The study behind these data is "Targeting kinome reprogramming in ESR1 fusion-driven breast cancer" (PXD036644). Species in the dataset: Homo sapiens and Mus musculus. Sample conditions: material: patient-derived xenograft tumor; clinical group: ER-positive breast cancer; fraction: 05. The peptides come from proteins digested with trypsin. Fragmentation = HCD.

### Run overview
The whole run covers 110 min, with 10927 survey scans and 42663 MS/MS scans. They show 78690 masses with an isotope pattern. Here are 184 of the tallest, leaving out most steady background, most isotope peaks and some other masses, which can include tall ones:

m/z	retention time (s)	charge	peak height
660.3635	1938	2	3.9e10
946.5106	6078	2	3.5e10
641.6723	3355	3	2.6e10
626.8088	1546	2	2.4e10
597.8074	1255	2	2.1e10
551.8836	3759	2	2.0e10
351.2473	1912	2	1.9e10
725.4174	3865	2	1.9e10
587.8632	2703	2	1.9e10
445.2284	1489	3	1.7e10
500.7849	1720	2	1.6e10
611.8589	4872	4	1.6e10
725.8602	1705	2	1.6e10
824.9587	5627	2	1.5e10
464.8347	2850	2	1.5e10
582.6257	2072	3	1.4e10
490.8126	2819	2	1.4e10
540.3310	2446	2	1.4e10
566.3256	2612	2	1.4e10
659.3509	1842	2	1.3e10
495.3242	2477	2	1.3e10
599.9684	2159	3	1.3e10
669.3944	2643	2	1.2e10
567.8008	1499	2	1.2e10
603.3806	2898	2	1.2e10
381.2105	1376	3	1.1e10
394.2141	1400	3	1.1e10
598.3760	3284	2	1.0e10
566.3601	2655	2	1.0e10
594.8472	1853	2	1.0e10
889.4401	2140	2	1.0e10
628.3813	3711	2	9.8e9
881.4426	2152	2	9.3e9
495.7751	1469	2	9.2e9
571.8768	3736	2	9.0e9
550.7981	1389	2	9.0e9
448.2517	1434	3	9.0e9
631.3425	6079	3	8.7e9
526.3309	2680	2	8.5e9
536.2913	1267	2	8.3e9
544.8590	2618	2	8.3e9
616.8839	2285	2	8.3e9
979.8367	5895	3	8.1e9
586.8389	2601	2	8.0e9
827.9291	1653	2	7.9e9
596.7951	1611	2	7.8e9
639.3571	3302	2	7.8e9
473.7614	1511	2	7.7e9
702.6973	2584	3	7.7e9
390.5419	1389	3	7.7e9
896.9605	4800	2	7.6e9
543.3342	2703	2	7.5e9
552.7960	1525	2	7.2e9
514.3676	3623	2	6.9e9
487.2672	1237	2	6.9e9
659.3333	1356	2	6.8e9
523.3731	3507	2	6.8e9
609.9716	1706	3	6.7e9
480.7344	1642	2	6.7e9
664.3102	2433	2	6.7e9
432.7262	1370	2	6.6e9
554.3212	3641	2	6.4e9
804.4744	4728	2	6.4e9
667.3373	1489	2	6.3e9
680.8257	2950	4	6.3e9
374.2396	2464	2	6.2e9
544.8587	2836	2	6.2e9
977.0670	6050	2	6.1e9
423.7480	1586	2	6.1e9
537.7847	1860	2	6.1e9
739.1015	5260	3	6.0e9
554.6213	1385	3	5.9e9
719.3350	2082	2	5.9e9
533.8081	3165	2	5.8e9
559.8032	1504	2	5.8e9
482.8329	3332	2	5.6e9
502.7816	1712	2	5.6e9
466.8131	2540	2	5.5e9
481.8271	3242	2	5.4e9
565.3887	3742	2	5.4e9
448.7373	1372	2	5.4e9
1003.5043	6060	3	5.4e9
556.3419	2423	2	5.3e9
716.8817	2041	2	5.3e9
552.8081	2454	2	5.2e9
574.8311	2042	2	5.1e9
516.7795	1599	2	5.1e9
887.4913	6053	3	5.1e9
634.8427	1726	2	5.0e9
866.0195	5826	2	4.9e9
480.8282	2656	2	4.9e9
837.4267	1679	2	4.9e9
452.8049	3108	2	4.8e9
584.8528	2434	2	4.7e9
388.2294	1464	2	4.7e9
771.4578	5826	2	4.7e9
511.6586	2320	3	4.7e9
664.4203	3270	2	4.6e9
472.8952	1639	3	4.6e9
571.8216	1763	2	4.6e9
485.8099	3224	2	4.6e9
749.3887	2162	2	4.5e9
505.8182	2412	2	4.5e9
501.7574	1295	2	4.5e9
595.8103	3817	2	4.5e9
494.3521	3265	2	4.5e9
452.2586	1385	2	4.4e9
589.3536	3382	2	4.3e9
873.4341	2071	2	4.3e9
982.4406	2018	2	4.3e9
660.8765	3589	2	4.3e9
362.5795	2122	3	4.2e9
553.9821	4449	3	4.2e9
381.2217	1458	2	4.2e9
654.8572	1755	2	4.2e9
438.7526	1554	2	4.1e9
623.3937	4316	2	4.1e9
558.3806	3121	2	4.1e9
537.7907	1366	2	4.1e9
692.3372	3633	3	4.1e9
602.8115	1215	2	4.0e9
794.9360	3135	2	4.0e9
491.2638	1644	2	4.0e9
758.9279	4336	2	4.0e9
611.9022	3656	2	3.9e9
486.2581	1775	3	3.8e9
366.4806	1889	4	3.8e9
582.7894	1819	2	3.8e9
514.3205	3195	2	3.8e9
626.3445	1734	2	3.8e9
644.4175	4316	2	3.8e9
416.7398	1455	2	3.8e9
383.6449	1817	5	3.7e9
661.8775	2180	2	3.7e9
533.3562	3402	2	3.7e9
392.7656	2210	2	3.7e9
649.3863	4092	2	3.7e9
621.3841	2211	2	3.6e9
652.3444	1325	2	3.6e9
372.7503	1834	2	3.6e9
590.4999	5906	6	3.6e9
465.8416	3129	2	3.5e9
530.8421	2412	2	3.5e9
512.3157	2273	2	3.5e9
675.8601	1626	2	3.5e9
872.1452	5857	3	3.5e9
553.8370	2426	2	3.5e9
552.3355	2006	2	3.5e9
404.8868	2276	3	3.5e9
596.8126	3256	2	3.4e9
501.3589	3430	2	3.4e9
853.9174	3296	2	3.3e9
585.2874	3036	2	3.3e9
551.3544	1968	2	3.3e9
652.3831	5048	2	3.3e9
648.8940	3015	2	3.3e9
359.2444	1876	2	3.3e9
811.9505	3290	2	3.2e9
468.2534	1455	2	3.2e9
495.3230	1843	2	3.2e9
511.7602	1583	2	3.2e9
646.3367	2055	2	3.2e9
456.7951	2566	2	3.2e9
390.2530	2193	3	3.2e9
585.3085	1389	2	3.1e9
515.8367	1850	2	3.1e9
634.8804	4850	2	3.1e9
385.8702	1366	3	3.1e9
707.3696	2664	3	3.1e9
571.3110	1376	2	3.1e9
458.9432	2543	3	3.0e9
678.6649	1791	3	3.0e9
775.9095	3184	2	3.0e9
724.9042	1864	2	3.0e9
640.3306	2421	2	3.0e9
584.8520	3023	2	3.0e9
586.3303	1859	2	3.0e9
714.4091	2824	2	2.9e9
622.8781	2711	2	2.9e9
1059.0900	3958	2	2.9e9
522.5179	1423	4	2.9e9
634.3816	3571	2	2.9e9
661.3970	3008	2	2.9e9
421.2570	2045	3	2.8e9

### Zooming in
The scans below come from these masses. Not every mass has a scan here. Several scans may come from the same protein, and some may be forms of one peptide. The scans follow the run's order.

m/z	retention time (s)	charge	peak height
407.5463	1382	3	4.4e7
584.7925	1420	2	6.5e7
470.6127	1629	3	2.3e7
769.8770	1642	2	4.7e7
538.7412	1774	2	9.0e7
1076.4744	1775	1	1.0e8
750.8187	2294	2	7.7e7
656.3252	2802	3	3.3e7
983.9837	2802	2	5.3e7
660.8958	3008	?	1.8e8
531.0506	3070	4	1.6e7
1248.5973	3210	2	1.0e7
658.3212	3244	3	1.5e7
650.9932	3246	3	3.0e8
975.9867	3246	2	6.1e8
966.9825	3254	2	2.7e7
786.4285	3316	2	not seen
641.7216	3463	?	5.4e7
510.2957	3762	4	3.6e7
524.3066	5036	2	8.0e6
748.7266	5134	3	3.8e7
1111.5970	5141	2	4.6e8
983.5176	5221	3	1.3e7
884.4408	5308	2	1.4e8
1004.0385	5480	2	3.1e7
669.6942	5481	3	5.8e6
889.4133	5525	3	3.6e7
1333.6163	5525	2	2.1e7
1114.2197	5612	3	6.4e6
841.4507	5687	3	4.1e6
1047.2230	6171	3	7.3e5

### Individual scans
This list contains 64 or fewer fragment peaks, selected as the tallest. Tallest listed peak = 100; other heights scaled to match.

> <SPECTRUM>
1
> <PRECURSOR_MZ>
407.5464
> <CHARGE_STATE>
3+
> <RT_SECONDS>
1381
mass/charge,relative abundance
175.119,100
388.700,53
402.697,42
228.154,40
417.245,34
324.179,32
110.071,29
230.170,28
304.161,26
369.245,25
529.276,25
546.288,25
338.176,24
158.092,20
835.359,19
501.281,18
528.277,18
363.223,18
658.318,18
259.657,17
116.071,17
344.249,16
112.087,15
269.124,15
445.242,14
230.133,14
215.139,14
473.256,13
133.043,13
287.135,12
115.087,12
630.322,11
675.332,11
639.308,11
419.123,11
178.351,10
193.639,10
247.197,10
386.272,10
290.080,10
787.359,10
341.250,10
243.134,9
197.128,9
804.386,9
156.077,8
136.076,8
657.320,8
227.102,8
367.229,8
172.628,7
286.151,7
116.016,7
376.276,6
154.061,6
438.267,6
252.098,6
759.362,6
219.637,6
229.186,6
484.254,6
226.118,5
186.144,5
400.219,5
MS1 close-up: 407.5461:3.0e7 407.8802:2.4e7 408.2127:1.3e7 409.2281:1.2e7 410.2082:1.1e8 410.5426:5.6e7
Putative peptide: (tmt)-RC(cam)EELER
Confidence: confident
Protein: BLOC-1-related complex subunit 6 (BORCS6, Q96GS4) (or a close relative)
Fragment annotation: y_1 (175.119), b_4²⁺ (402.697), y_3 (417.245), whole tag (230.170), y_2 (304.161), b_2-NH3 (529.276), y_4 (546.288), b_3²⁺ (338.176), y_1-NH3 (158.092), y_6 (835.359), y_4-H2O (528.277), b_3-NH3 (658.318), immonium R-NH3 (112.087), internal EL-CO (215.139), immonium C(cam) (133.043), y_2-NH3 (287.135), internal C(cam)EE (419.123), b_1²⁺ (193.639), b_1 (386.272), internal C(cam)E (290.080), b_4-NH3 (787.359), internal EL (243.134), b_4 (804.386), y_5-H2O (657.320), y_2-H2O (286.151), y_3-NH3 (400.219)

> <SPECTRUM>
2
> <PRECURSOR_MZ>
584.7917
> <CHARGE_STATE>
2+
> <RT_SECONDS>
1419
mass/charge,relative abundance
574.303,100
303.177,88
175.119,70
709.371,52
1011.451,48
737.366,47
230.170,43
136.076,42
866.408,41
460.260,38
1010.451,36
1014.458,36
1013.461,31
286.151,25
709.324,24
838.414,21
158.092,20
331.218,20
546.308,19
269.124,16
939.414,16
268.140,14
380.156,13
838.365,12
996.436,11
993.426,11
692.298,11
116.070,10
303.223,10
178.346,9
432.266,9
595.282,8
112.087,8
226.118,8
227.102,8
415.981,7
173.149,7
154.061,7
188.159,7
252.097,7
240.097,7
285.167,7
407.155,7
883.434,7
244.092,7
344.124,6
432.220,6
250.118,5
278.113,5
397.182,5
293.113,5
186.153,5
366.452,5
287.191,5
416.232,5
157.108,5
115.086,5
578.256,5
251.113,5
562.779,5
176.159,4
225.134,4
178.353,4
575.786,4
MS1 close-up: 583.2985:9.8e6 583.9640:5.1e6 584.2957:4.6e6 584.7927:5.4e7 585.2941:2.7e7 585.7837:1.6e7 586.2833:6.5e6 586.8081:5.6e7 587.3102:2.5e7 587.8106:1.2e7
Putative peptide: (tmt)-TENYEQR
Confidence: confident
Protein: TRAF family member-associated NF-kappa-B activator (TANK, Q92844)
Fragment annotation: b_3 (574.303), y_2 (303.177), y_1 (175.119), a_4 (709.371), b_4 (737.366), whole tag (230.170), immonium Y (136.076), b_5 (866.408), b_2 (460.260), y_2-NH3 (286.151), y_5 (709.324), a_5 (838.414), y_1-NH3 (158.092), b_1 (331.218), a_3 (546.308), y_6 (838.365), y_5-NH3 (692.298), a_1 (303.223), a_2 (432.266), y_4 (595.282), immonium R-NH3 (112.087), y_2-H2O (285.167), internal ENY (407.155), internal EN (244.092), y_3 (432.220), internal NY-CO (250.118), internal NY (278.113), internal YE (293.113), y_1-H2O (157.108), y_4-NH3 (578.256), p-H2O²⁺ (575.786)

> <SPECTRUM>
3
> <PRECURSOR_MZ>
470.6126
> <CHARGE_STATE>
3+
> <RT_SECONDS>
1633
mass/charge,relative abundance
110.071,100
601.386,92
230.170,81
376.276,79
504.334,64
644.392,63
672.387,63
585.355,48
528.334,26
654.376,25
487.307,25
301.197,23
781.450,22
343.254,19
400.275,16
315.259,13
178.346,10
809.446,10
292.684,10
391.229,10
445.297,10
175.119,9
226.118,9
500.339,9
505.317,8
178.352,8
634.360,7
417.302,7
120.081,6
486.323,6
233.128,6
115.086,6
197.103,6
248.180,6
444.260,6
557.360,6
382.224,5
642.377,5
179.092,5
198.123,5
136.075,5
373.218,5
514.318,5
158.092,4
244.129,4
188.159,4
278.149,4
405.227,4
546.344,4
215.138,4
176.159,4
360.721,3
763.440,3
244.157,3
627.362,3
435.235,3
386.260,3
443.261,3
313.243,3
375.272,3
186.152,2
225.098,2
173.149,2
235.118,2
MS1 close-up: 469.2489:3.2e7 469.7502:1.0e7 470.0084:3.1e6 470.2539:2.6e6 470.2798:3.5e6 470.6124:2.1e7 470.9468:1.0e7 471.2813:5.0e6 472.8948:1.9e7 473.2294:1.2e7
Putative peptide: (tmt)-IGQGSHPQK(tmt)
Confidence: confident
Protein: Filamin-B (FLNB, O75369)
Fragment annotation: immonium H (110.071), y_3 (601.386), whole tag (230.170), y_1 (376.276), y_2 (504.334), a_5 (644.392), b_5 (672.387), b_4 (585.355), b_3 (528.334), b_5-H2O (654.376), y_2-NH3 (487.307), y_3²⁺ (301.197), a_6 (781.450), b_1 (343.254), b_2 (400.275), a_1 (315.259), b_6 (809.446), y_3-NH3²⁺ (292.684), internal PQ (226.118), a_3 (500.339), y_2-H2O (486.323), internal SH-CO (197.103), a_4 (557.360), internal PQ-CO (198.123), b_6²⁺ (405.227), y_2-NH3²⁺ (244.157), internal SH (225.098), internal HP (235.118)

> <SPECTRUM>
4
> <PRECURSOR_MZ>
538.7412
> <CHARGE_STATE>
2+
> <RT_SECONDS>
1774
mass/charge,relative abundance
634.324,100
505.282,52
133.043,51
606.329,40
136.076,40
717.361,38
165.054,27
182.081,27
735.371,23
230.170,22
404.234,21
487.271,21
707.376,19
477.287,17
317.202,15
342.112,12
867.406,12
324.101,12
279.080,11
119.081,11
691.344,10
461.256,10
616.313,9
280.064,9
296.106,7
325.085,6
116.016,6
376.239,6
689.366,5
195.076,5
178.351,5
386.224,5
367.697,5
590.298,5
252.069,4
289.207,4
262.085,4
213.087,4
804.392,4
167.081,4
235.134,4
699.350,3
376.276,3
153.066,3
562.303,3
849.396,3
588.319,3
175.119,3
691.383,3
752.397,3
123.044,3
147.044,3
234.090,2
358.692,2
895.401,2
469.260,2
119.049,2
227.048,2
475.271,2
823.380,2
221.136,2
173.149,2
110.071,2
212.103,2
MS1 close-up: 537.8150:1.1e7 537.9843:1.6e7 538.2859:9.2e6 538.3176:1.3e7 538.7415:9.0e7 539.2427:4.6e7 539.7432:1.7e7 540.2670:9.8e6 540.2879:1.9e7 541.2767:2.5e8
Putative peptide: (tmt)-SSTETC(cam)Y
Confidence: confident
Protein: Filamin-B (FLNB, O75369)
Fragment annotation: b_4 (634.324), b_3 (505.282), immonium C(cam) (133.043), a_4 (606.329), immonium Y (136.076), b_5-H2O (717.361), y_1 (182.081), b_5 (735.371), whole tag (230.170), b_2 (404.234), b_3-H2O (487.271), a_5 (707.376), a_3 (477.287), b_1 (317.202), y_2 (342.112), a_6 (867.406), y_2-H2O (324.101), b_4-H2O (616.313), a_2 (376.239), b_2-H2O (386.224), a_1 (289.207), internal TC(cam) (262.085), internal TC(cam)-CO (234.090), b_6 (895.401)

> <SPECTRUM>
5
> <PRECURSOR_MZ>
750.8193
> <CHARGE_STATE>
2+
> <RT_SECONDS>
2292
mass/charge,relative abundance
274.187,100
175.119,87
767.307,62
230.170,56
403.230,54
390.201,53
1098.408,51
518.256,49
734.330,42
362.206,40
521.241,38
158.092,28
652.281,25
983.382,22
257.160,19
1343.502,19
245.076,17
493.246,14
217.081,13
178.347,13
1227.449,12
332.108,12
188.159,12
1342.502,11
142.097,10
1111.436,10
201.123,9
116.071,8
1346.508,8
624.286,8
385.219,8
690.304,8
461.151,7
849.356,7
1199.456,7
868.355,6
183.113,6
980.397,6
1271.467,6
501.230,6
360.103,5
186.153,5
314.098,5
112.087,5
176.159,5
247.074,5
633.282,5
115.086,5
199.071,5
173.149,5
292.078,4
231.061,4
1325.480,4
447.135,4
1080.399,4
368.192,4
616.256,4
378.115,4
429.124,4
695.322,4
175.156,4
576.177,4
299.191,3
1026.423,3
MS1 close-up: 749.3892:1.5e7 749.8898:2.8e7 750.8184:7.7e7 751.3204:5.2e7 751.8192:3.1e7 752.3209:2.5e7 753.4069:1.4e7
Putative peptide: (tmt)-C(cam)MMDTDDEVR
Confidence: confident
Protein: Coatomer subunit gamma-2 (COPG2, Q9UBF2)
Fragment annotation: y_2 (274.187), y_1 (175.119), b_4 (767.307), whole tag (230.170), y_3 (403.230), b_1 (390.201), b_7 (1098.408), y_4 (518.256), y_6 (734.330), a_1 (362.206), b_2 (521.241), y_1-NH3 (158.092), b_3 (652.281), b_6 (983.382), y_2-NH3 (257.160), internal DE (245.076), a_2 (493.246), internal DT (217.081), b_8 (1227.449), internal DTD (332.108), y_9 (1111.436), a_3 (624.286), y_3-H2O (385.219), internal TDDE (461.151), y_7 (849.356), a_8 (1199.456), b_5 (868.355), y_8 (980.397), y_4-NH3 (501.230), internal DDE (360.103), internal DTD-H2O (314.098), immonium R-NH3 (112.087), internal MD (247.074), y_5 (633.282), internal DT-H2O (199.071), internal DD (231.061), internal DTDD (447.135), b_7-H2O (1080.399), y_5-NH3 (616.256), internal MMD (378.115)

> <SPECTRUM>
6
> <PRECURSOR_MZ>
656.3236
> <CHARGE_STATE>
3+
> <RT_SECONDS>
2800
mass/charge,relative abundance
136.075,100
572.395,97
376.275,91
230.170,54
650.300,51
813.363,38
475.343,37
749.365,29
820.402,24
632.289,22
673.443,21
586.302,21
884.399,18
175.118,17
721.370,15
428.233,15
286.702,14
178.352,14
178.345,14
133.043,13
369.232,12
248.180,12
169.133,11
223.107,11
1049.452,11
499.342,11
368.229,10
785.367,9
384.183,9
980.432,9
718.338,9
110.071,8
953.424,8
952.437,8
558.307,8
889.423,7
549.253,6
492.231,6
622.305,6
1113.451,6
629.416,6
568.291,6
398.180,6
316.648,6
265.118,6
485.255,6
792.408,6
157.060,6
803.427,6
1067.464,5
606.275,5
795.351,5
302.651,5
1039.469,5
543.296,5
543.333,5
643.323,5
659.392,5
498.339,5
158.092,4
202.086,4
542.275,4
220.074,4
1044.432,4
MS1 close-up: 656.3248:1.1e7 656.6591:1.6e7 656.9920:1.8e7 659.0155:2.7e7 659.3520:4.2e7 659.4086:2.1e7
Putative peptide: (tmt)-M(ox)DGTYAC(cam)SYTPVK(tmt)
Confidence: confident
Protein: Filamin-B (FLNB, O75369)
Fragment annotation: immonium Y (136.075), y_3 (572.395), y_1 (376.275), whole tag (230.170), b_4 (650.300), b_5 (813.363), y_2 (475.343), b_5-CH4SO (749.365), b_6-CH4SO (820.402), b_4-H2O (632.289), y_4 (673.443), b_4-CH4SO (586.302), b_6 (884.399), b_2-CH4SO (428.233), y_3²⁺ (286.702), immonium C(cam) (133.043), a_5 (785.367), b_7-CH4SO (980.432), b_3 (549.253), b_2 (492.231), a_4 (622.305), b_8-H2O (1113.451), internal TY (265.118), b_3-CH4SO (485.255), b_8-CH4SO (1067.464), b_5-H2O (795.351), b_7 (1044.432)

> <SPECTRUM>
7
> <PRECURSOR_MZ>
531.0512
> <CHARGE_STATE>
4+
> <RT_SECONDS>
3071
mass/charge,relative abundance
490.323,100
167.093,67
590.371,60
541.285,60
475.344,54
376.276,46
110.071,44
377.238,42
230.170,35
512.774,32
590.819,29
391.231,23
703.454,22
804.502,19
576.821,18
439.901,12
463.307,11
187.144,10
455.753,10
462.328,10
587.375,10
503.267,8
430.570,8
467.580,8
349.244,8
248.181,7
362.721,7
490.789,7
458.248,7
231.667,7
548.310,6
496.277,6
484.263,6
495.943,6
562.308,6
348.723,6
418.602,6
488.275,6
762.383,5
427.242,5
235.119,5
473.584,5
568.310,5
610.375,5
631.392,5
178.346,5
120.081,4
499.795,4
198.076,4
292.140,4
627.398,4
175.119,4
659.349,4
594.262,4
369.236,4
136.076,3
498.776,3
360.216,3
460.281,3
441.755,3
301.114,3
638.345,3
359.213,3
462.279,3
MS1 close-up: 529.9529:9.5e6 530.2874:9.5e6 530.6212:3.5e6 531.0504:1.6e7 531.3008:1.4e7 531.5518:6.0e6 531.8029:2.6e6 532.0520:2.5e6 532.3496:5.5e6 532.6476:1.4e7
Putative peptide: (tmt)-FIPHENGVH(cam)TIDVK(tmt)
Confidence: unlikely
Other contenders: (tmt)-FIPH(cam)ENGVHTIDVK(tmt), unlikely
Protein: Filamin-B (FLNB, O75369), if the peptide is right
Fragment annotation (best match): b_2 (490.323), y_3 (590.371), y_2 (475.344), y_1 (376.276), immonium H (110.071), b_1 (377.238), whole tag (230.170), b_7²⁺ (512.774), y_4 (703.454), y_5 (804.502), b_9³⁺ (439.901), a_2 (462.328), b_3 (587.375), a_1 (349.244), b_4²⁺ (362.721), y_6-H2O²⁺ (490.789), b_6²⁺ (484.263), b_8²⁺ (562.308), b_5²⁺ (427.242), internal PH (235.119), b_10³⁺ (473.584), immonium F (120.081), y_6²⁺ (499.795), b_9²⁺ (659.349), internal ENG (301.114)

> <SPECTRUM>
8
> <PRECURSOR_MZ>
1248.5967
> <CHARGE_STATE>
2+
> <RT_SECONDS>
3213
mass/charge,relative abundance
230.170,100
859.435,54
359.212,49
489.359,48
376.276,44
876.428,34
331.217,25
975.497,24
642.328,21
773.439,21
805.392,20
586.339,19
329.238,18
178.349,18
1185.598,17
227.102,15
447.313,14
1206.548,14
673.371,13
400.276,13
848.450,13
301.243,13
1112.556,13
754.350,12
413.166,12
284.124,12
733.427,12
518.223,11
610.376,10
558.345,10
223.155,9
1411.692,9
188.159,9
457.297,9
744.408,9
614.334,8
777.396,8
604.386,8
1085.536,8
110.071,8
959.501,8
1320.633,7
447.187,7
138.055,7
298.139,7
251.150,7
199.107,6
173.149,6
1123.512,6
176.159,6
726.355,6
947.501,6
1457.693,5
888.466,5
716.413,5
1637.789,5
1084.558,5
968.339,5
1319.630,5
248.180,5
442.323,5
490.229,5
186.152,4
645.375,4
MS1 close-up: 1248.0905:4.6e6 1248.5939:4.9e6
Putative peptide: (tmt)-EPGEYAVHIM(ox)C(cam)DDEDIK(tmt) isolated at M+1
Confidence: confident
Protein: Filamin-B (FLNB, O75369)
Fragment annotation: whole tag (230.170), b_1 (359.212), y_2 (489.359), y_1 (376.276), b_6 (876.428), a_1 (331.217), b_7 (975.497), b_4 (642.328), b_5 (805.392), y_8-CH4SO (1206.548), y_5 (848.450), b_8 (1112.556), internal PGE (284.124), y_4 (733.427), internal PGEYA (518.223), a_4 (614.334), a_5 (777.396), y_3 (604.386), immonium H (110.071), y_9-CH4SO isotope (1320.633), internal PGEY (447.187), y_7 (1123.512), a_7 (947.501), a_8 (1084.558), y_9-CH4SO (1319.630)

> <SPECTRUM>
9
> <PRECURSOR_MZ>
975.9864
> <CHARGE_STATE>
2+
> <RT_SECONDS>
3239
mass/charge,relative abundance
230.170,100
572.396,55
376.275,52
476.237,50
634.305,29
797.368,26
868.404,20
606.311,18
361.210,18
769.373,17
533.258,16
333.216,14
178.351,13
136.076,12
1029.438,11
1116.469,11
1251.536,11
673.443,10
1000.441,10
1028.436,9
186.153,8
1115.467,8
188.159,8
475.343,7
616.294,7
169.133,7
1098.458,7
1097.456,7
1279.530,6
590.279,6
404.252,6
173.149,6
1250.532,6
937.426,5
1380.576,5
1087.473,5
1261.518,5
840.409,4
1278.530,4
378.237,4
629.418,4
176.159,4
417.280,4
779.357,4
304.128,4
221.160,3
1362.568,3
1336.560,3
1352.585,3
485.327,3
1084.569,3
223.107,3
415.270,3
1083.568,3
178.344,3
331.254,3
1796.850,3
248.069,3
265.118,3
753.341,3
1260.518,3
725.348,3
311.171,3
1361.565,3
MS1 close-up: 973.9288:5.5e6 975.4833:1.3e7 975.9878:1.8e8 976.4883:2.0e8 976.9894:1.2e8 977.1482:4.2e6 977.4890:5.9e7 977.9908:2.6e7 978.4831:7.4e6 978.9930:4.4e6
Against scan 6, this peptide measures about 15.99 Da lighter. The peaks in common include scan 6's y_1, y_2, y_3 and y_4. Shifted by that mass: that scan's b_2 to 476.237, b_3 to 533.258, b_4 to 634.305, b_5 to 797.368, b_6 to 868.404.
Putative peptide: (tmt)-MDGTYAC(cam)SYTPVK(tmt)
Confidence: confident
Protein: Filamin-B (FLNB, O75369)
Fragment annotation: whole tag (230.170), y_3 (572.396), y_1 (376.275), b_2 (476.237), b_4 (634.305), b_5 (797.368), b_6 (868.404), a_4 (606.311), b_1 (361.210), a_5 (769.373), b_3 (533.258), a_1 (333.216), immonium Y (136.076), b_7 isotope (1029.438), b_8 isotope (1116.469), y_4 (673.443), a_7 (1000.441), b_7 (1028.436), b_8 (1115.467), y_2 (475.343), b_4-H2O (616.294), b_8-H2O isotope (1098.458), b_8-H2O (1097.456), b_9 isotope (1279.530), a_9 (1250.532), a_8 (1087.473), a_6 (840.409), b_9 (1278.530), b_5-H2O (779.357), b_10-H2O isotope (1362.568), y_7 isotope (1084.569), y_7 (1083.568), internal C(cam)S (248.069), internal TY (265.118), b_9-H2O (1260.518), b_10-H2O (1361.565)

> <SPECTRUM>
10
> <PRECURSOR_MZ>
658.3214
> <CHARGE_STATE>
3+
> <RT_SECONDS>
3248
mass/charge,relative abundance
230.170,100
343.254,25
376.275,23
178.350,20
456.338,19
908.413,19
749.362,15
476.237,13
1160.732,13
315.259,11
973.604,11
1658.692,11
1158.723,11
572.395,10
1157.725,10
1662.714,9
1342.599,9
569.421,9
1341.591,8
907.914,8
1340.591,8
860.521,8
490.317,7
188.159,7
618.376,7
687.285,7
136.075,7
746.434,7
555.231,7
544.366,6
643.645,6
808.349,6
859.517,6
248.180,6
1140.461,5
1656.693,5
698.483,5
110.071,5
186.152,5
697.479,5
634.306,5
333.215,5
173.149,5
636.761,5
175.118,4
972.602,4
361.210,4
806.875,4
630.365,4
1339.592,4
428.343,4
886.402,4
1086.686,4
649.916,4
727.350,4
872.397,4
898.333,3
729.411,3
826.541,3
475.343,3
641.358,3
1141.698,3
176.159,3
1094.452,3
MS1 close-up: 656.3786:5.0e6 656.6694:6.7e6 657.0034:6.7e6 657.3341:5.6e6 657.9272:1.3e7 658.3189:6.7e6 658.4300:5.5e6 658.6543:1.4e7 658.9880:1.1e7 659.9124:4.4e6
Putative peptide: no reliable match

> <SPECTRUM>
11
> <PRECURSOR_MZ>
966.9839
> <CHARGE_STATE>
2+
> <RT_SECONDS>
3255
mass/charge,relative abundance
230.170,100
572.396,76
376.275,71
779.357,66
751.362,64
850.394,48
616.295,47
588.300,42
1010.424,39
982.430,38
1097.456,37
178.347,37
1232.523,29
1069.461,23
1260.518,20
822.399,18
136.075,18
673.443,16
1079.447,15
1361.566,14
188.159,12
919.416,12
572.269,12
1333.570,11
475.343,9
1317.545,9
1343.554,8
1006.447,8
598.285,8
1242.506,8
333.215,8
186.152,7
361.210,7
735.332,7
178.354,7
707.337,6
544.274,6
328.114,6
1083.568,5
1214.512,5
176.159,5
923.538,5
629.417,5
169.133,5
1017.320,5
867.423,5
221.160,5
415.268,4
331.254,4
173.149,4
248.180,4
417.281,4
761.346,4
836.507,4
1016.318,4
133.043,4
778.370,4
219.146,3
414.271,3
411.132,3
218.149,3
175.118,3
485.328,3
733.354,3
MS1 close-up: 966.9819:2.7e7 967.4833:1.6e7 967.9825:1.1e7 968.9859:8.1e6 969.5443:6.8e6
Compared with scan 9, the neutral mass is about 18.01 Da lighter. Shared peaks include scan 9's b_1, y_1, y_2, y_3, y_4 and y_7. Moved by the same mass: that scan's b_4 to 616.295, b_5 to 779.357, b_6 to 850.394, b_7 to 1010.424, b_8 to 1097.456.
Putative peptide: (tmt)-MD(-h2o)GTYAC(cam)SYTPVK(tmt)
Confidence: likely
Other contenders: (tmt)-MDGT(-h2o)YAC(cam)SYTPVK(tmt), unlikely
Protein: Filamin-B (FLNB, O75369)
Fragment annotation (best match): whole tag (230.170), y_3 (572.396), y_1 (376.275), b_5 (779.357), a_5 (751.362), b_6 (850.394), b_4 (616.295), a_4 (588.300), b_7 (1010.424), a_7 (982.430), b_8 (1097.456), a_9 (1232.523), a_8 (1069.461), b_9 (1260.518), a_6 (822.399), immonium Y (136.075), y_4 (673.443), b_8-H2O (1079.447), b_10 (1361.566), a_10 (1333.570), y_2 (475.343), b_10-H2O (1343.554), b_4-H2O (598.285), b_9-H2O (1242.506), a_1 (333.215), b_1 (361.210), y_7 (1083.568), y_6 (923.538), b_5-H2O (761.346), y_5 (836.507), immonium C(cam) (133.043), y_12-NH3²⁺ (778.370), internal C(cam)SY (411.132)

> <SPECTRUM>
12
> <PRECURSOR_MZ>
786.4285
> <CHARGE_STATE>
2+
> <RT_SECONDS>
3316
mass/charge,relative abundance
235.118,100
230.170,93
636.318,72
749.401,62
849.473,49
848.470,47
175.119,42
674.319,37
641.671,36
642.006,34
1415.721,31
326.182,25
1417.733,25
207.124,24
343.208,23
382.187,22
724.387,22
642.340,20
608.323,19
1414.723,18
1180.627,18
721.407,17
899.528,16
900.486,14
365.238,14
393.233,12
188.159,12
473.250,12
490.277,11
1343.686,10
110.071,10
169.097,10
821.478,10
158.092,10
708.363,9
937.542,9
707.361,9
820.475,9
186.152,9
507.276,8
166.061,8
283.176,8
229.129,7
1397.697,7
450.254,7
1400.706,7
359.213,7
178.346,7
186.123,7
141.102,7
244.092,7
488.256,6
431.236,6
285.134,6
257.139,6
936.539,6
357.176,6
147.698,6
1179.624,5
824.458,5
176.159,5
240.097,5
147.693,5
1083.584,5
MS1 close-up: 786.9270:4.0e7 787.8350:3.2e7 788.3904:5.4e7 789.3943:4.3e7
Putative peptide: (tmt)-YGGELVPHFPAR
Confidence: confident
Protein: Filamin-B (FLNB, O75369)
Fragment annotation: whole tag (230.170), b_4 (636.318), b_5 (749.401), b_6 isotope (849.473), b_6 (848.470), y_1 (175.119), y_3-NH3 (326.182), y_3 (343.208), internal PHF (382.187), y_6 (724.387), a_4 (608.323), a_5 (721.407), a_1 (365.238), b_1 (393.233), y_4-NH3 (473.250), y_4 (490.277), immonium H (110.071), y_1-NH3 (158.092), y_6-NH3 (707.361), a_6 (820.475), b_3 (507.276), y_2-NH3 (229.129), b_2 (450.254), internal GGE (244.092), y_8 (936.539), internal GGEL (357.176), y_11 (1179.624)
Likely co-fragmented peptide: (tmt)-EEADLLLEQQR (2+, m/z 786.93): y_3 (431.236), b_2 (488.256), b_4 (674.319), y_7 (899.528), b_6 (900.486)

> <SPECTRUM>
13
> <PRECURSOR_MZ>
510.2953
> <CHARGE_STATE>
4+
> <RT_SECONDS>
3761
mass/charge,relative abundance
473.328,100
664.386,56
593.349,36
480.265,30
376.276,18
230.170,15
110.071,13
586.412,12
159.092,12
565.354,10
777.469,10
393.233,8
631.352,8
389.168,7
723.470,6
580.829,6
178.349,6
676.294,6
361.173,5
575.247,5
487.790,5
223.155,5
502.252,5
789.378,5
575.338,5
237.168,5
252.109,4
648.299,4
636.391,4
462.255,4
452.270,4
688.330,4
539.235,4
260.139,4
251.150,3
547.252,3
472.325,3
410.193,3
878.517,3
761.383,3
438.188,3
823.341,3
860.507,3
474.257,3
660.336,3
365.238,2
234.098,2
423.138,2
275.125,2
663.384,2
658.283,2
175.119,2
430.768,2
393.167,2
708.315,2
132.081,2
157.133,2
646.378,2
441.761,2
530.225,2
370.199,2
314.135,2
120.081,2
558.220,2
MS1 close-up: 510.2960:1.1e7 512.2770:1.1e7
Putative peptide: (tmt)-YSIAITWGGHHIPK(tmt)
Confidence: confident
Protein: Filamin-B (FLNB, O75369)
Fragment annotation: y_2 (473.328), b_4 (664.386), b_3 (593.349), b_2 (480.265), y_1 (376.276), whole tag (230.170), immonium H (110.071), y_3 (586.412), immonium W (159.092), a_3 (565.354), b_5 (777.469), b_1 (393.233), y_9²⁺ (631.352), internal GGHH (389.168), y_4 (723.470), y_8²⁺ (580.829), y_7²⁺ (487.790), internal HI-CO (223.155), b_3-H2O (575.338), y_2²⁺ (237.168), internal GGH (252.109), a_4 (636.391), b_2-H2O (462.255), a_2 (452.270), internal HI (251.150), b_6 (878.517), internal WGGH (438.188), b_6-H2O (860.507), a_1 (365.238), internal HH (275.125), y_5²⁺ (430.768), b_4-H2O (646.378)

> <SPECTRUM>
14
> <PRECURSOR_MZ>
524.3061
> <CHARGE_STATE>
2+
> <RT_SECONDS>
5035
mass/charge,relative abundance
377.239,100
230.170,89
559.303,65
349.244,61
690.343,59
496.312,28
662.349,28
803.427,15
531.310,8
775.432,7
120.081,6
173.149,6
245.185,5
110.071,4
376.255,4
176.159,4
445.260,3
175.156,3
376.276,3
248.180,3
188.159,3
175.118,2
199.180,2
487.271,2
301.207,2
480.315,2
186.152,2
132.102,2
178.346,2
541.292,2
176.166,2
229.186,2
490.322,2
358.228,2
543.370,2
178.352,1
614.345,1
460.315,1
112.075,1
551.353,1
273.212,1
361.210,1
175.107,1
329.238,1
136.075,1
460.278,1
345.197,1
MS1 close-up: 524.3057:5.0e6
Putative peptide: (tmt)-AGSNMLLI
Confidence: confident
Protein: Filamin-B (FLNB, O75369)
Fragment annotation: whole tag (230.170), b_4 (559.303), b_5 (690.343), a_5 (662.349), b_6 (803.427), a_4 (531.310), a_6 (775.432), y_2 (245.185), b_3 (445.260), b_1 (301.207), y_1 (132.102), b_4-H2O (541.292), b_2 (358.228), a_1 (273.212)

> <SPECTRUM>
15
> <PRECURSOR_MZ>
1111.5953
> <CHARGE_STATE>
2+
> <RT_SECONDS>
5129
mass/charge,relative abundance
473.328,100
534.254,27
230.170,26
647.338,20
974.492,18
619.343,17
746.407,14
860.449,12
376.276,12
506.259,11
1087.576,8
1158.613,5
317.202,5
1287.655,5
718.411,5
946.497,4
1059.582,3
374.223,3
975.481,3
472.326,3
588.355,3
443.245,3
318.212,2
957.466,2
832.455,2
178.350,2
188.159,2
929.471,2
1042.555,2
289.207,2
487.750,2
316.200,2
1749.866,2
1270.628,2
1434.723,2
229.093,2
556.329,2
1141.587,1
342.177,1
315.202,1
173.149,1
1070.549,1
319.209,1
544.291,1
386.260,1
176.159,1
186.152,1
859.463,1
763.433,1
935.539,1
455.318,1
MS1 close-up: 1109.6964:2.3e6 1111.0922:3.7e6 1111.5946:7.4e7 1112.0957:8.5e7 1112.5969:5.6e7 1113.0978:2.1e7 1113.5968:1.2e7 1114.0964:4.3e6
Putative peptide: (tmt)-SGC(cam)IVNNLAEFTVDPK(tmt)
Confidence: confident
Protein: Filamin-B (FLNB, O75369)
Fragment annotation: y_2 (473.328), b_3 (534.254), whole tag (230.170), b_4 (647.338), b_7 (974.492), a_4 (619.343), b_5 (746.407), b_6 (860.449), y_1 (376.276), a_3 (506.259), b_8 (1087.576), b_9 (1158.613), b_1 (317.202), b_10 (1287.655), a_5 (718.411), a_7 (946.497), a_8 (1059.582), b_2 (374.223), y_3 (588.355), b_7-NH3 (957.466), a_6 (832.455), a_1 (289.207), b_14 (1749.866), b_10-NH3 (1270.628), b_11 (1434.723), internal NN (229.093), b_9-NH3 (1141.587), internal NNL (342.177), b_8-NH3 (1070.549), y_6 (935.539), y_2-H2O (455.318)

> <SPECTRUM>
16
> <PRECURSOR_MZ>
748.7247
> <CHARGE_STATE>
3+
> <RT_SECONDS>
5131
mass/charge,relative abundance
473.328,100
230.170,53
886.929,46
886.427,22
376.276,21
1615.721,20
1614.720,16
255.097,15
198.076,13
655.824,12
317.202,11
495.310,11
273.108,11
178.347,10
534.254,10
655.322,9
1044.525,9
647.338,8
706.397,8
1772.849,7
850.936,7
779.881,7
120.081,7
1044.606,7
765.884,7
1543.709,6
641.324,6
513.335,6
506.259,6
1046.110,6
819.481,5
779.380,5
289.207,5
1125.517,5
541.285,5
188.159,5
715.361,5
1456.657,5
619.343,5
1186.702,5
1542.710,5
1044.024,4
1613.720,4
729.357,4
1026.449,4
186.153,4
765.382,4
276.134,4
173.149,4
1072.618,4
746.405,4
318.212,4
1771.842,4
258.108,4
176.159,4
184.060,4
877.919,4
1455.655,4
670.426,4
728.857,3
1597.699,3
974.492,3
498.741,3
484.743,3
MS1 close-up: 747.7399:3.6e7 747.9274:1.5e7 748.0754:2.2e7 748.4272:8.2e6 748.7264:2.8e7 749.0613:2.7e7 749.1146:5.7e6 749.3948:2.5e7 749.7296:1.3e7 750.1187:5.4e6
Putative peptide: (tmt)-SGC(cam)IVNNLAEFTVDPK(tmt) and a sodium ion in place of a proton (+21.982 Da), position not fixed by the fragments
Confidence: possible
Protein: Filamin-B (FLNB, O75369), if the peptide is right
Fragment annotation: y_2 (473.328), whole tag (230.170), y_1 (376.276), b_1 (317.202), b_3 (534.254), b_4 (647.338), b_14 isotope (1772.849), immonium F (120.081), a_3 (506.259), a_1 (289.207), a_4 (619.343), b_5 (746.405), b_14 (1771.842), b_7 (974.492)

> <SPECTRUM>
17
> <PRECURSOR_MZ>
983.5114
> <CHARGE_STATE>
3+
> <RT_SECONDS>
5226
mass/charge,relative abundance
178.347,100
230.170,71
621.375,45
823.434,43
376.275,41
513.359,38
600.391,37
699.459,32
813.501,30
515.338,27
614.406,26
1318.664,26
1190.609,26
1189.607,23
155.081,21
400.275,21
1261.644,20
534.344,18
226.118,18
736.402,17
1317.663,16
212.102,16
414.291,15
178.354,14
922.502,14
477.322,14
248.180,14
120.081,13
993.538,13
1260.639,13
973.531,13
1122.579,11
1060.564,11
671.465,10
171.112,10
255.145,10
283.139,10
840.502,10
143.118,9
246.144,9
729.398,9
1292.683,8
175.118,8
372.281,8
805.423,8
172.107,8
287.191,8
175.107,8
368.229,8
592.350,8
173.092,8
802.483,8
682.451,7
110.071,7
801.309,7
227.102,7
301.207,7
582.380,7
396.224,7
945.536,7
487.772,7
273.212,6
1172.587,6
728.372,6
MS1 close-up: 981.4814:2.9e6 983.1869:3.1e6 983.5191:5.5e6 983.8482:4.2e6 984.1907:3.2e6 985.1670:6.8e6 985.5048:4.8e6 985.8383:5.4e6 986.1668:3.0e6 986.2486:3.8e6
Putative peptide: (tmt)-GLLSVDC(cam)SEAGPGALGLEAVSDSGTK(tmt)
Confidence: confident
Protein: Filamin-B (FLNB, O75369)
Fragment annotation: whole tag (230.170), y_4 (621.375), y_6 (823.434), y_1 (376.275), b_3 (513.359), b_4 (600.391), b_5 (699.459), internal GP (155.081), b_2 (400.275), y_3 (534.344), internal AGP (226.118), y_5 (736.402), internal GPG (212.102), y_7 (922.502), y_2 (477.322), y_8 (993.538), y_9 (1122.579), a_5 (671.465), internal LG (171.112), internal AGPG (283.139), internal LG-CO (143.118), y_11 (1292.683), a_2 (372.281), y_6-H2O (805.423), b_1 (287.191), b_4-H2O (582.380), internal PGALG (396.224), b_9-H2O (1172.587)

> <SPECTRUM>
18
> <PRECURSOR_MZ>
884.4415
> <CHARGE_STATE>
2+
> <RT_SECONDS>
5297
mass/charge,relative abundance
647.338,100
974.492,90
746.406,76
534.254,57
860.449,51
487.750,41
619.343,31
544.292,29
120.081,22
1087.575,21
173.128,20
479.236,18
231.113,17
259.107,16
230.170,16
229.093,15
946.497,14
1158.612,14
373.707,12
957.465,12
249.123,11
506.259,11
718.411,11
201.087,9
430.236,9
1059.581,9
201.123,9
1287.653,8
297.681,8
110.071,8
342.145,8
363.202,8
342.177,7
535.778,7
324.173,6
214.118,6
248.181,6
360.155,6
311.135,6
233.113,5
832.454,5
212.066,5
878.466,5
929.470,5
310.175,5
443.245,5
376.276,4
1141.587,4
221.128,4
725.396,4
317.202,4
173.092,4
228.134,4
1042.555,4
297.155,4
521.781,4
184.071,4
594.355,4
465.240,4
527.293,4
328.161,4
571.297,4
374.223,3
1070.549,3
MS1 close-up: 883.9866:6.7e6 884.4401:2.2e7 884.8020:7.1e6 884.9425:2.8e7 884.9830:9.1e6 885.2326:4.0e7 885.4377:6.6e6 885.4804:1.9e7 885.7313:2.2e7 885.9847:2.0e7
Compared with scan 15, the neutral mass is about 454.31 Da lighter. The peaks in common include scan 15's b_3, b_4, b_5, b_6, b_7, b_8, b_9 and b_10.
Putative peptide: (tmt)-SGC(cam)IVNNLAEFTVD
Confidence: confident
Protein: Filamin-B (FLNB, O75369)
Fragment annotation: b_4 (647.338), b_7 (974.492), b_5 (746.406), b_3 (534.254), b_6 (860.449), a_4 (619.343), immonium F (120.081), b_8 (1087.575), internal TV-CO (173.128), internal FT-H2O (231.113), whole tag (230.170), internal NN (229.093), a_7 (946.497), b_9 (1158.612), b_7-NH3 (957.465), internal FT (249.123), a_3 (506.259), a_5 (718.411), internal AE (201.087), a_8 (1059.581), internal TV (201.123), b_10 (1287.653), internal NNL (342.177), internal VN (214.118), y_2 (233.113), a_6 (832.454), b_9-NH3 (1141.587), internal FT-CO (221.128), b_1 (317.202), internal AE-CO (173.092), internal NL (228.134), internal VNN (328.161), b_2 (374.223), b_8-NH3 (1070.549)

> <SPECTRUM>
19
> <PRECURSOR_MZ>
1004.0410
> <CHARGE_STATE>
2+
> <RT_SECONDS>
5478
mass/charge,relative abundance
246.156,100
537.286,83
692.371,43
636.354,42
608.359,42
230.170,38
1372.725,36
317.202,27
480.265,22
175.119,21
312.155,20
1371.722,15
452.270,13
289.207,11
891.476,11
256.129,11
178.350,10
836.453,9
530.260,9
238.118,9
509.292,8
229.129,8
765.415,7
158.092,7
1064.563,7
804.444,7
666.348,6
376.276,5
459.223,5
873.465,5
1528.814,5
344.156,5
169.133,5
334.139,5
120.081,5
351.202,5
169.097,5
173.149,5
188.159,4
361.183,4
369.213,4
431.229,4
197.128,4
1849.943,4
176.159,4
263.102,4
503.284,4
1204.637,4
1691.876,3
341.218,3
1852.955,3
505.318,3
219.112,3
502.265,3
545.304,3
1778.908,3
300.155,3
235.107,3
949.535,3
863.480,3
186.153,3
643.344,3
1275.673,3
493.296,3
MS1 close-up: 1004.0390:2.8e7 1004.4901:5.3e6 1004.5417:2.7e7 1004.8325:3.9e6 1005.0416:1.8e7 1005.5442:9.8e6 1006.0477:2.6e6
Putative peptide: (tmt)-SYGVPASLPVDFAIDAR
Confidence: confident
Protein: Filamin-B (FLNB, O75369)
Fragment annotation: y_2 (246.156), b_3 (537.286), y_6 (692.371), b_4 (636.354), a_4 (608.359), whole tag (230.170), b_1 (317.202), b_2 (480.265), y_1 (175.119), internal PVD (312.155), y_13 (1371.722), a_2 (452.270), a_1 (289.207), b_7 (891.476), internal PAS (256.129), internal PVDFA (530.260), internal PAS-H2O (238.118), a_3 (509.292), y_2-NH3 (229.129), y_1-NH3 (158.092), b_6 (804.444), internal PVDF (459.223), b_7-H2O (873.465), y_3-NH3 (344.156), internal VP-CO (169.133), internal DFA (334.139), immonium F (120.081), internal PA (169.097), y_3 (361.183), internal PASL (369.213), internal VP (197.128), internal DF (263.102), internal FA (219.112), y_9²⁺ (502.265), y_5 (545.304), internal AID (300.155), internal DF-CO (235.107), a_7 (863.480), internal PVDFAI (643.344)

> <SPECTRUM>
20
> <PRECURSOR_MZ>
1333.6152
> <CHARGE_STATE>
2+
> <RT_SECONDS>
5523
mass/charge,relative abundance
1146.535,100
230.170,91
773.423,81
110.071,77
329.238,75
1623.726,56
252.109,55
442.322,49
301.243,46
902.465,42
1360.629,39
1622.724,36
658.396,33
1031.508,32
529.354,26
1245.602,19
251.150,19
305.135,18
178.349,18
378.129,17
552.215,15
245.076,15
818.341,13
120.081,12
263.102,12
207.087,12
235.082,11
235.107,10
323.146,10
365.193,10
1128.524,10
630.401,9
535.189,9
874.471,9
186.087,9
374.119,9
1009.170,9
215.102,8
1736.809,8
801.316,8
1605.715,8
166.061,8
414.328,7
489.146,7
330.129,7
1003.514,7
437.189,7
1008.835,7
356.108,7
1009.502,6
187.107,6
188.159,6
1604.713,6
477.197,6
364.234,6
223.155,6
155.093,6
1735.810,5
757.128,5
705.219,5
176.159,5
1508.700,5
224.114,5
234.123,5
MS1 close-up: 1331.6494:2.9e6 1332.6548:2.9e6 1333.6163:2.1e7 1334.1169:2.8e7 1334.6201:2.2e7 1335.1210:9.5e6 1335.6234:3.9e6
Putative peptide: (tmt)-VLSEDEEDVDFDIIHNANDTF
Confidence: confident
Protein: Filamin-B (FLNB, O75369)
Fragment annotation: b_8 (1146.535), whole tag (230.170), b_5 (773.423), immonium H (110.071), b_1 (329.238), b_12 isotope (1623.726), internal HN (252.109), b_2 (442.322), a_1 (301.243), b_6 (902.465), b_10 (1360.629), b_12 (1622.724), b_4 (658.396), b_7 (1031.508), b_3 (529.354), b_9 (1245.602), internal IH (251.150), internal DFD (378.129), internal ED (245.076), y_7 (818.341), immonium F (120.081), internal DF (263.102), internal DF-CO (235.107), internal HNA (323.146), internal IHN (365.193), b_8-H2O (1128.524), a_4 (630.401), a_6 (874.471), internal NA (186.087), internal EDE (374.119), internal DV (215.102), b_13 isotope (1736.809), y_7-NH3 (801.316), b_12-H2O isotope (1605.715), a_2 (414.328), internal DEED (489.146), internal DVD (330.129), a_7 (1003.514), internal HNAN (437.189), internal EDE-H2O (356.108), internal DV-CO (187.107), b_12-H2O (1604.713), internal DVDF (477.197), internal IIH (364.234), internal IH-CO (223.155), b_13 (1735.810), internal HN-CO (224.114)

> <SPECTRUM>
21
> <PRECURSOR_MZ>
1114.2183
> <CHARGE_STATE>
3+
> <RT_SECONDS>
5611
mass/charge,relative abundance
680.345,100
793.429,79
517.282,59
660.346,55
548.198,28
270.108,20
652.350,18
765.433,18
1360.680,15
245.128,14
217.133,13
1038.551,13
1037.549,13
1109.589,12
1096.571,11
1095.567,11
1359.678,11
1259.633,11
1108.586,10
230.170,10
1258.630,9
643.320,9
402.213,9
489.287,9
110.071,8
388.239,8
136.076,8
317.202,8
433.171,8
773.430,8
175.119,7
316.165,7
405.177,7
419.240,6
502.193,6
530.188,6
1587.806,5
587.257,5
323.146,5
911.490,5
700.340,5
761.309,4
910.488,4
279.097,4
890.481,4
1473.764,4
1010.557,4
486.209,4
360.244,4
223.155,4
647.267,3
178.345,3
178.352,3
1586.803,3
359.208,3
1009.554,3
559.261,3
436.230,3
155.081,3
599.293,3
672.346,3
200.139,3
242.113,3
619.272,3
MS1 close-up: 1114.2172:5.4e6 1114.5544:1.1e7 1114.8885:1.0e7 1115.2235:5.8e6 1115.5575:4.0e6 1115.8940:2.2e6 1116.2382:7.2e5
Putative peptide: (tmt)-SAEYIPFAPGDYDVNITYGGAHIPGSPFR
Confidence: confident
Protein: Filamin-B (FLNB, O75369)
Fragment annotation: b_4 (680.345), b_5 (793.429), b_3 (517.282), y_6 (660.346), internal PGDYD (548.198), internal PGD (270.108), a_4 (652.350), a_5 (765.433), y_13 isotope (1360.680), y_4-NH3²⁺ (245.128), y_10 (1038.551), b_7 (1037.549), b_8 isotope (1109.589), y_11 isotope (1096.571), y_11 (1095.567), y_13 (1359.678), y_12 isotope (1259.633), b_8 (1108.586), whole tag (230.170), y_12 (1258.630), y_6-NH3 (643.320), y_3-NH3 (402.213), a_3 (489.287), immonium H (110.071), b_2 (388.239), immonium Y (136.076), b_1 (317.202), internal PGDY (433.171), y_7 (773.430), y_1 (175.119), internal PFA (316.165), y_3 (419.240), y_15 isotope (1587.806), internal GGAH (323.146), y_8 isotope (911.490), y_8 (910.488), internal DY (279.097), b_6 (890.481), a_7 isotope (1010.557), a_2 (360.244), internal PGDYDV (647.267), y_15 (1586.803), a_7 (1009.554), internal PG (155.081), internal PGS (242.113)

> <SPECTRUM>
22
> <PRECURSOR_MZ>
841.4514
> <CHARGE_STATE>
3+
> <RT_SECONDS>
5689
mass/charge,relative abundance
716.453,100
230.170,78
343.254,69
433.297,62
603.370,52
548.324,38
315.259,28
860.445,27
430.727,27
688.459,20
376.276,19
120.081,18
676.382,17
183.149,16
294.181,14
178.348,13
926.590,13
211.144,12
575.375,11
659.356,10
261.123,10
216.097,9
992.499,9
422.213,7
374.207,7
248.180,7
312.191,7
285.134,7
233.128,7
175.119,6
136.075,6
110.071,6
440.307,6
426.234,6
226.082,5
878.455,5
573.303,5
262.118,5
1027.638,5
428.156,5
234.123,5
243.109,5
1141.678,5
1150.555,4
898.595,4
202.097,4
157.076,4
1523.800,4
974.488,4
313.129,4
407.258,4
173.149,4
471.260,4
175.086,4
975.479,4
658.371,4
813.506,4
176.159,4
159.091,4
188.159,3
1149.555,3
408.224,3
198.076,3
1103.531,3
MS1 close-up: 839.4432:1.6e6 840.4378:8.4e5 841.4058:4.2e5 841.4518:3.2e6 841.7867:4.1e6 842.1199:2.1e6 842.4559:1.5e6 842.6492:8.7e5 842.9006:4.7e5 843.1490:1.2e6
Putative peptide: (tmt)-IPYLPITNFNQNW(ox)QDGK(tmt)
Confidence: probable
Protein: Filamin-B (FLNB, O75369)
Fragment annotation: b_4 (716.453), whole tag (230.170), b_1 (343.254), y_2 (433.297), b_3 (603.370), y_3 (548.324), a_1 (315.259), y_5-H2O (860.445), y_5-H2O²⁺ (430.727), a_4 (688.459), y_1 (376.276), immonium F (120.081), y_4 (676.382), internal LP-CO (183.149), internal PIT-H2O (294.181), b_6 (926.590), internal LP (211.144), a_3 (575.375), y_4-NH3 (659.356), internal PY (261.123), internal TN (216.097), y_6 (992.499), internal PYL (374.207), internal PIT (312.191), internal PY-CO (233.128), immonium Y (136.075), b_2 (440.307), internal PITN (426.234), y_5 (878.455), internal PITNF (573.303), internal NF (262.118), b_7 (1027.638), internal NF-CO (234.123), internal NQ (243.109), b_8 (1141.678), a_6 (898.595), y_6-H2O (974.488), internal PYLP (471.260), y_6-NH3 (975.479), y_4-H2O (658.371), b_5 (813.506), immonium W (159.091), y_7-NH3 (1103.531)

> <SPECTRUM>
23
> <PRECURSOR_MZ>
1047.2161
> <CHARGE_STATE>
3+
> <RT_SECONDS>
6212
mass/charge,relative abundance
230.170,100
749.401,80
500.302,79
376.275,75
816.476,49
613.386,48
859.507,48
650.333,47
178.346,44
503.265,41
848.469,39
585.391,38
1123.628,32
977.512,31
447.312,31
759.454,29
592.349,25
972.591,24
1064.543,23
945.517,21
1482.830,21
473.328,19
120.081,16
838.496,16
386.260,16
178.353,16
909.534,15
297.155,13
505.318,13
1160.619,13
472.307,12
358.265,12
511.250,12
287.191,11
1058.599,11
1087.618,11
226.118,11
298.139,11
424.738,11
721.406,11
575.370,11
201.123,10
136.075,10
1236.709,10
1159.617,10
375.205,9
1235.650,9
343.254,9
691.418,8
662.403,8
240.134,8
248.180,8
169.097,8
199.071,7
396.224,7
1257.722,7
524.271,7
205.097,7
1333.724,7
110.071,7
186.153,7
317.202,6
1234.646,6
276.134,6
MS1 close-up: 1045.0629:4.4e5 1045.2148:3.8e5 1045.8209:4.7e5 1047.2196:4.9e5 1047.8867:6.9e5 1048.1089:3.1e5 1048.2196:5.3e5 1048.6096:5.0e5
Putative peptide: (tmt)-SADFVVESIGSEVGSLGFAIEGPSQAK(tmt)
Confidence: probable
Protein: Filamin-B (FLNB, O75369)
Fragment annotation: whole tag (230.170), b_5 (749.401), y_1 (376.275), y_6 (816.476), b_4 (650.333), b_3 (503.265), b_6 (848.469), b_7 (977.512), y_2 (447.312), y_5 (759.454), b_8 (1064.543), y_7 (945.517), immonium F (120.081), b_9-H2O isotope (1160.619), y_1-H2O (358.265), y_8 (1058.599), a_5 (721.406), y_3 (575.370), b_9-H2O (1159.617), b_10 isotope (1235.650), y_4 (662.403), y_11 (1333.724), b_1 (317.202), b_10 (1234.646), internal GFA (276.134)

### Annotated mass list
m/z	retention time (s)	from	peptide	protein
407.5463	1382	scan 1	(tmt)-RC(cam)EELER	BORCS6 (or a close relative)
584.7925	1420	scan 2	(tmt)-TENYEQR	TANK
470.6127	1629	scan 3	(tmt)-IGQGSHPQK(tmt)	FLNB
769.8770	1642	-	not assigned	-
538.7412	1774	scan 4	(tmt)-SSTETC(cam)Y	FLNB
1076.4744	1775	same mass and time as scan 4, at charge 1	(tmt)-SSTETC(cam)Y	FLNB
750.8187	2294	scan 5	(tmt)-C(cam)MMDTDDEVR	COPG2
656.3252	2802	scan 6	(tmt)-M(ox)DGTYAC(cam)SYTPVK(tmt)	FLNB
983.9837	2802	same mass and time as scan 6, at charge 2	(tmt)-M(ox)DGTYAC(cam)SYTPVK(tmt)	FLNB
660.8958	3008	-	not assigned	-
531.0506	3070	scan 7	(tmt)-FIPHENGVH(cam)TIDVK(tmt) (only a guess)	FLNB, if the peptide is right
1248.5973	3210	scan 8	(tmt)-EPGEYAVHIM(ox)C(cam)DDEDIK(tmt) isolated at M+1	FLNB
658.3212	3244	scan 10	not assigned	-
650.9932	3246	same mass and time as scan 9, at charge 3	(tmt)-MDGTYAC(cam)SYTPVK(tmt)	FLNB
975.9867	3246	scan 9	(tmt)-MDGTYAC(cam)SYTPVK(tmt)	FLNB
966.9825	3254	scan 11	(tmt)-MD(-h2o)GTYAC(cam)SYTPVK(tmt) (site uncertain)	FLNB
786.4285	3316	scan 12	(tmt)-YGGELVPHFPAR	FLNB
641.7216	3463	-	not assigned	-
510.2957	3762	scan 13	(tmt)-YSIAITWGGHHIPK(tmt)	FLNB
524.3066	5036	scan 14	(tmt)-AGSNMLLI	FLNB
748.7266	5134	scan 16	(tmt)-SGC(cam)IVNNLAEFTVDPK(tmt) with a sodium ion in place of a proton (+21.982 Da); the site is not settled (only a guess)	FLNB, if the peptide is right
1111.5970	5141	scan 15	(tmt)-SGC(cam)IVNNLAEFTVDPK(tmt)	FLNB
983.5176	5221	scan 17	(tmt)-GLLSVDC(cam)SEAGPGALGLEAVSDSGTK(tmt)	FLNB
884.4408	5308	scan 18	(tmt)-SGC(cam)IVNNLAEFTVD	FLNB
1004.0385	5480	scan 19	(tmt)-SYGVPASLPVDFAIDAR	FLNB
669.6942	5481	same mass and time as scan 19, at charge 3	(tmt)-SYGVPASLPVDFAIDAR	FLNB
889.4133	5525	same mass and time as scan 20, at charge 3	(tmt)-VLSEDEEDVDFDIIHNANDTF	FLNB
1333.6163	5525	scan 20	(tmt)-VLSEDEEDVDFDIIHNANDTF	FLNB
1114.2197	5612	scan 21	(tmt)-SAEYIPFAPGDYDVNITYGGAHIPGSPFR	FLNB
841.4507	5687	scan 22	(tmt)-IPYLPITNFNQNW(ox)QDGK(tmt)	FLNB
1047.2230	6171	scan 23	(tmt)-SADFVVESIGSEVGSLGFAIEGPSQAK(tmt)	FLNB

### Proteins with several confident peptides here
- Scans 3, 4, 6, 8, 9, 11, 12, 13, 14, 15, 17, 18, 19, 20, 21, 22 and 23: 15 peptides of Filamin-B (FLNB, O75369). These scans cover residues 153-169, 523-536, 567-593, 612-628, 658-673, 700-712, 736-744, 787-807, 1152-1177, 1208-1219, 1384-1412, 1529-1545, 2496-2502 and 2540-2547 of its 2602 residues. Scans 7 and 16 may belong here too.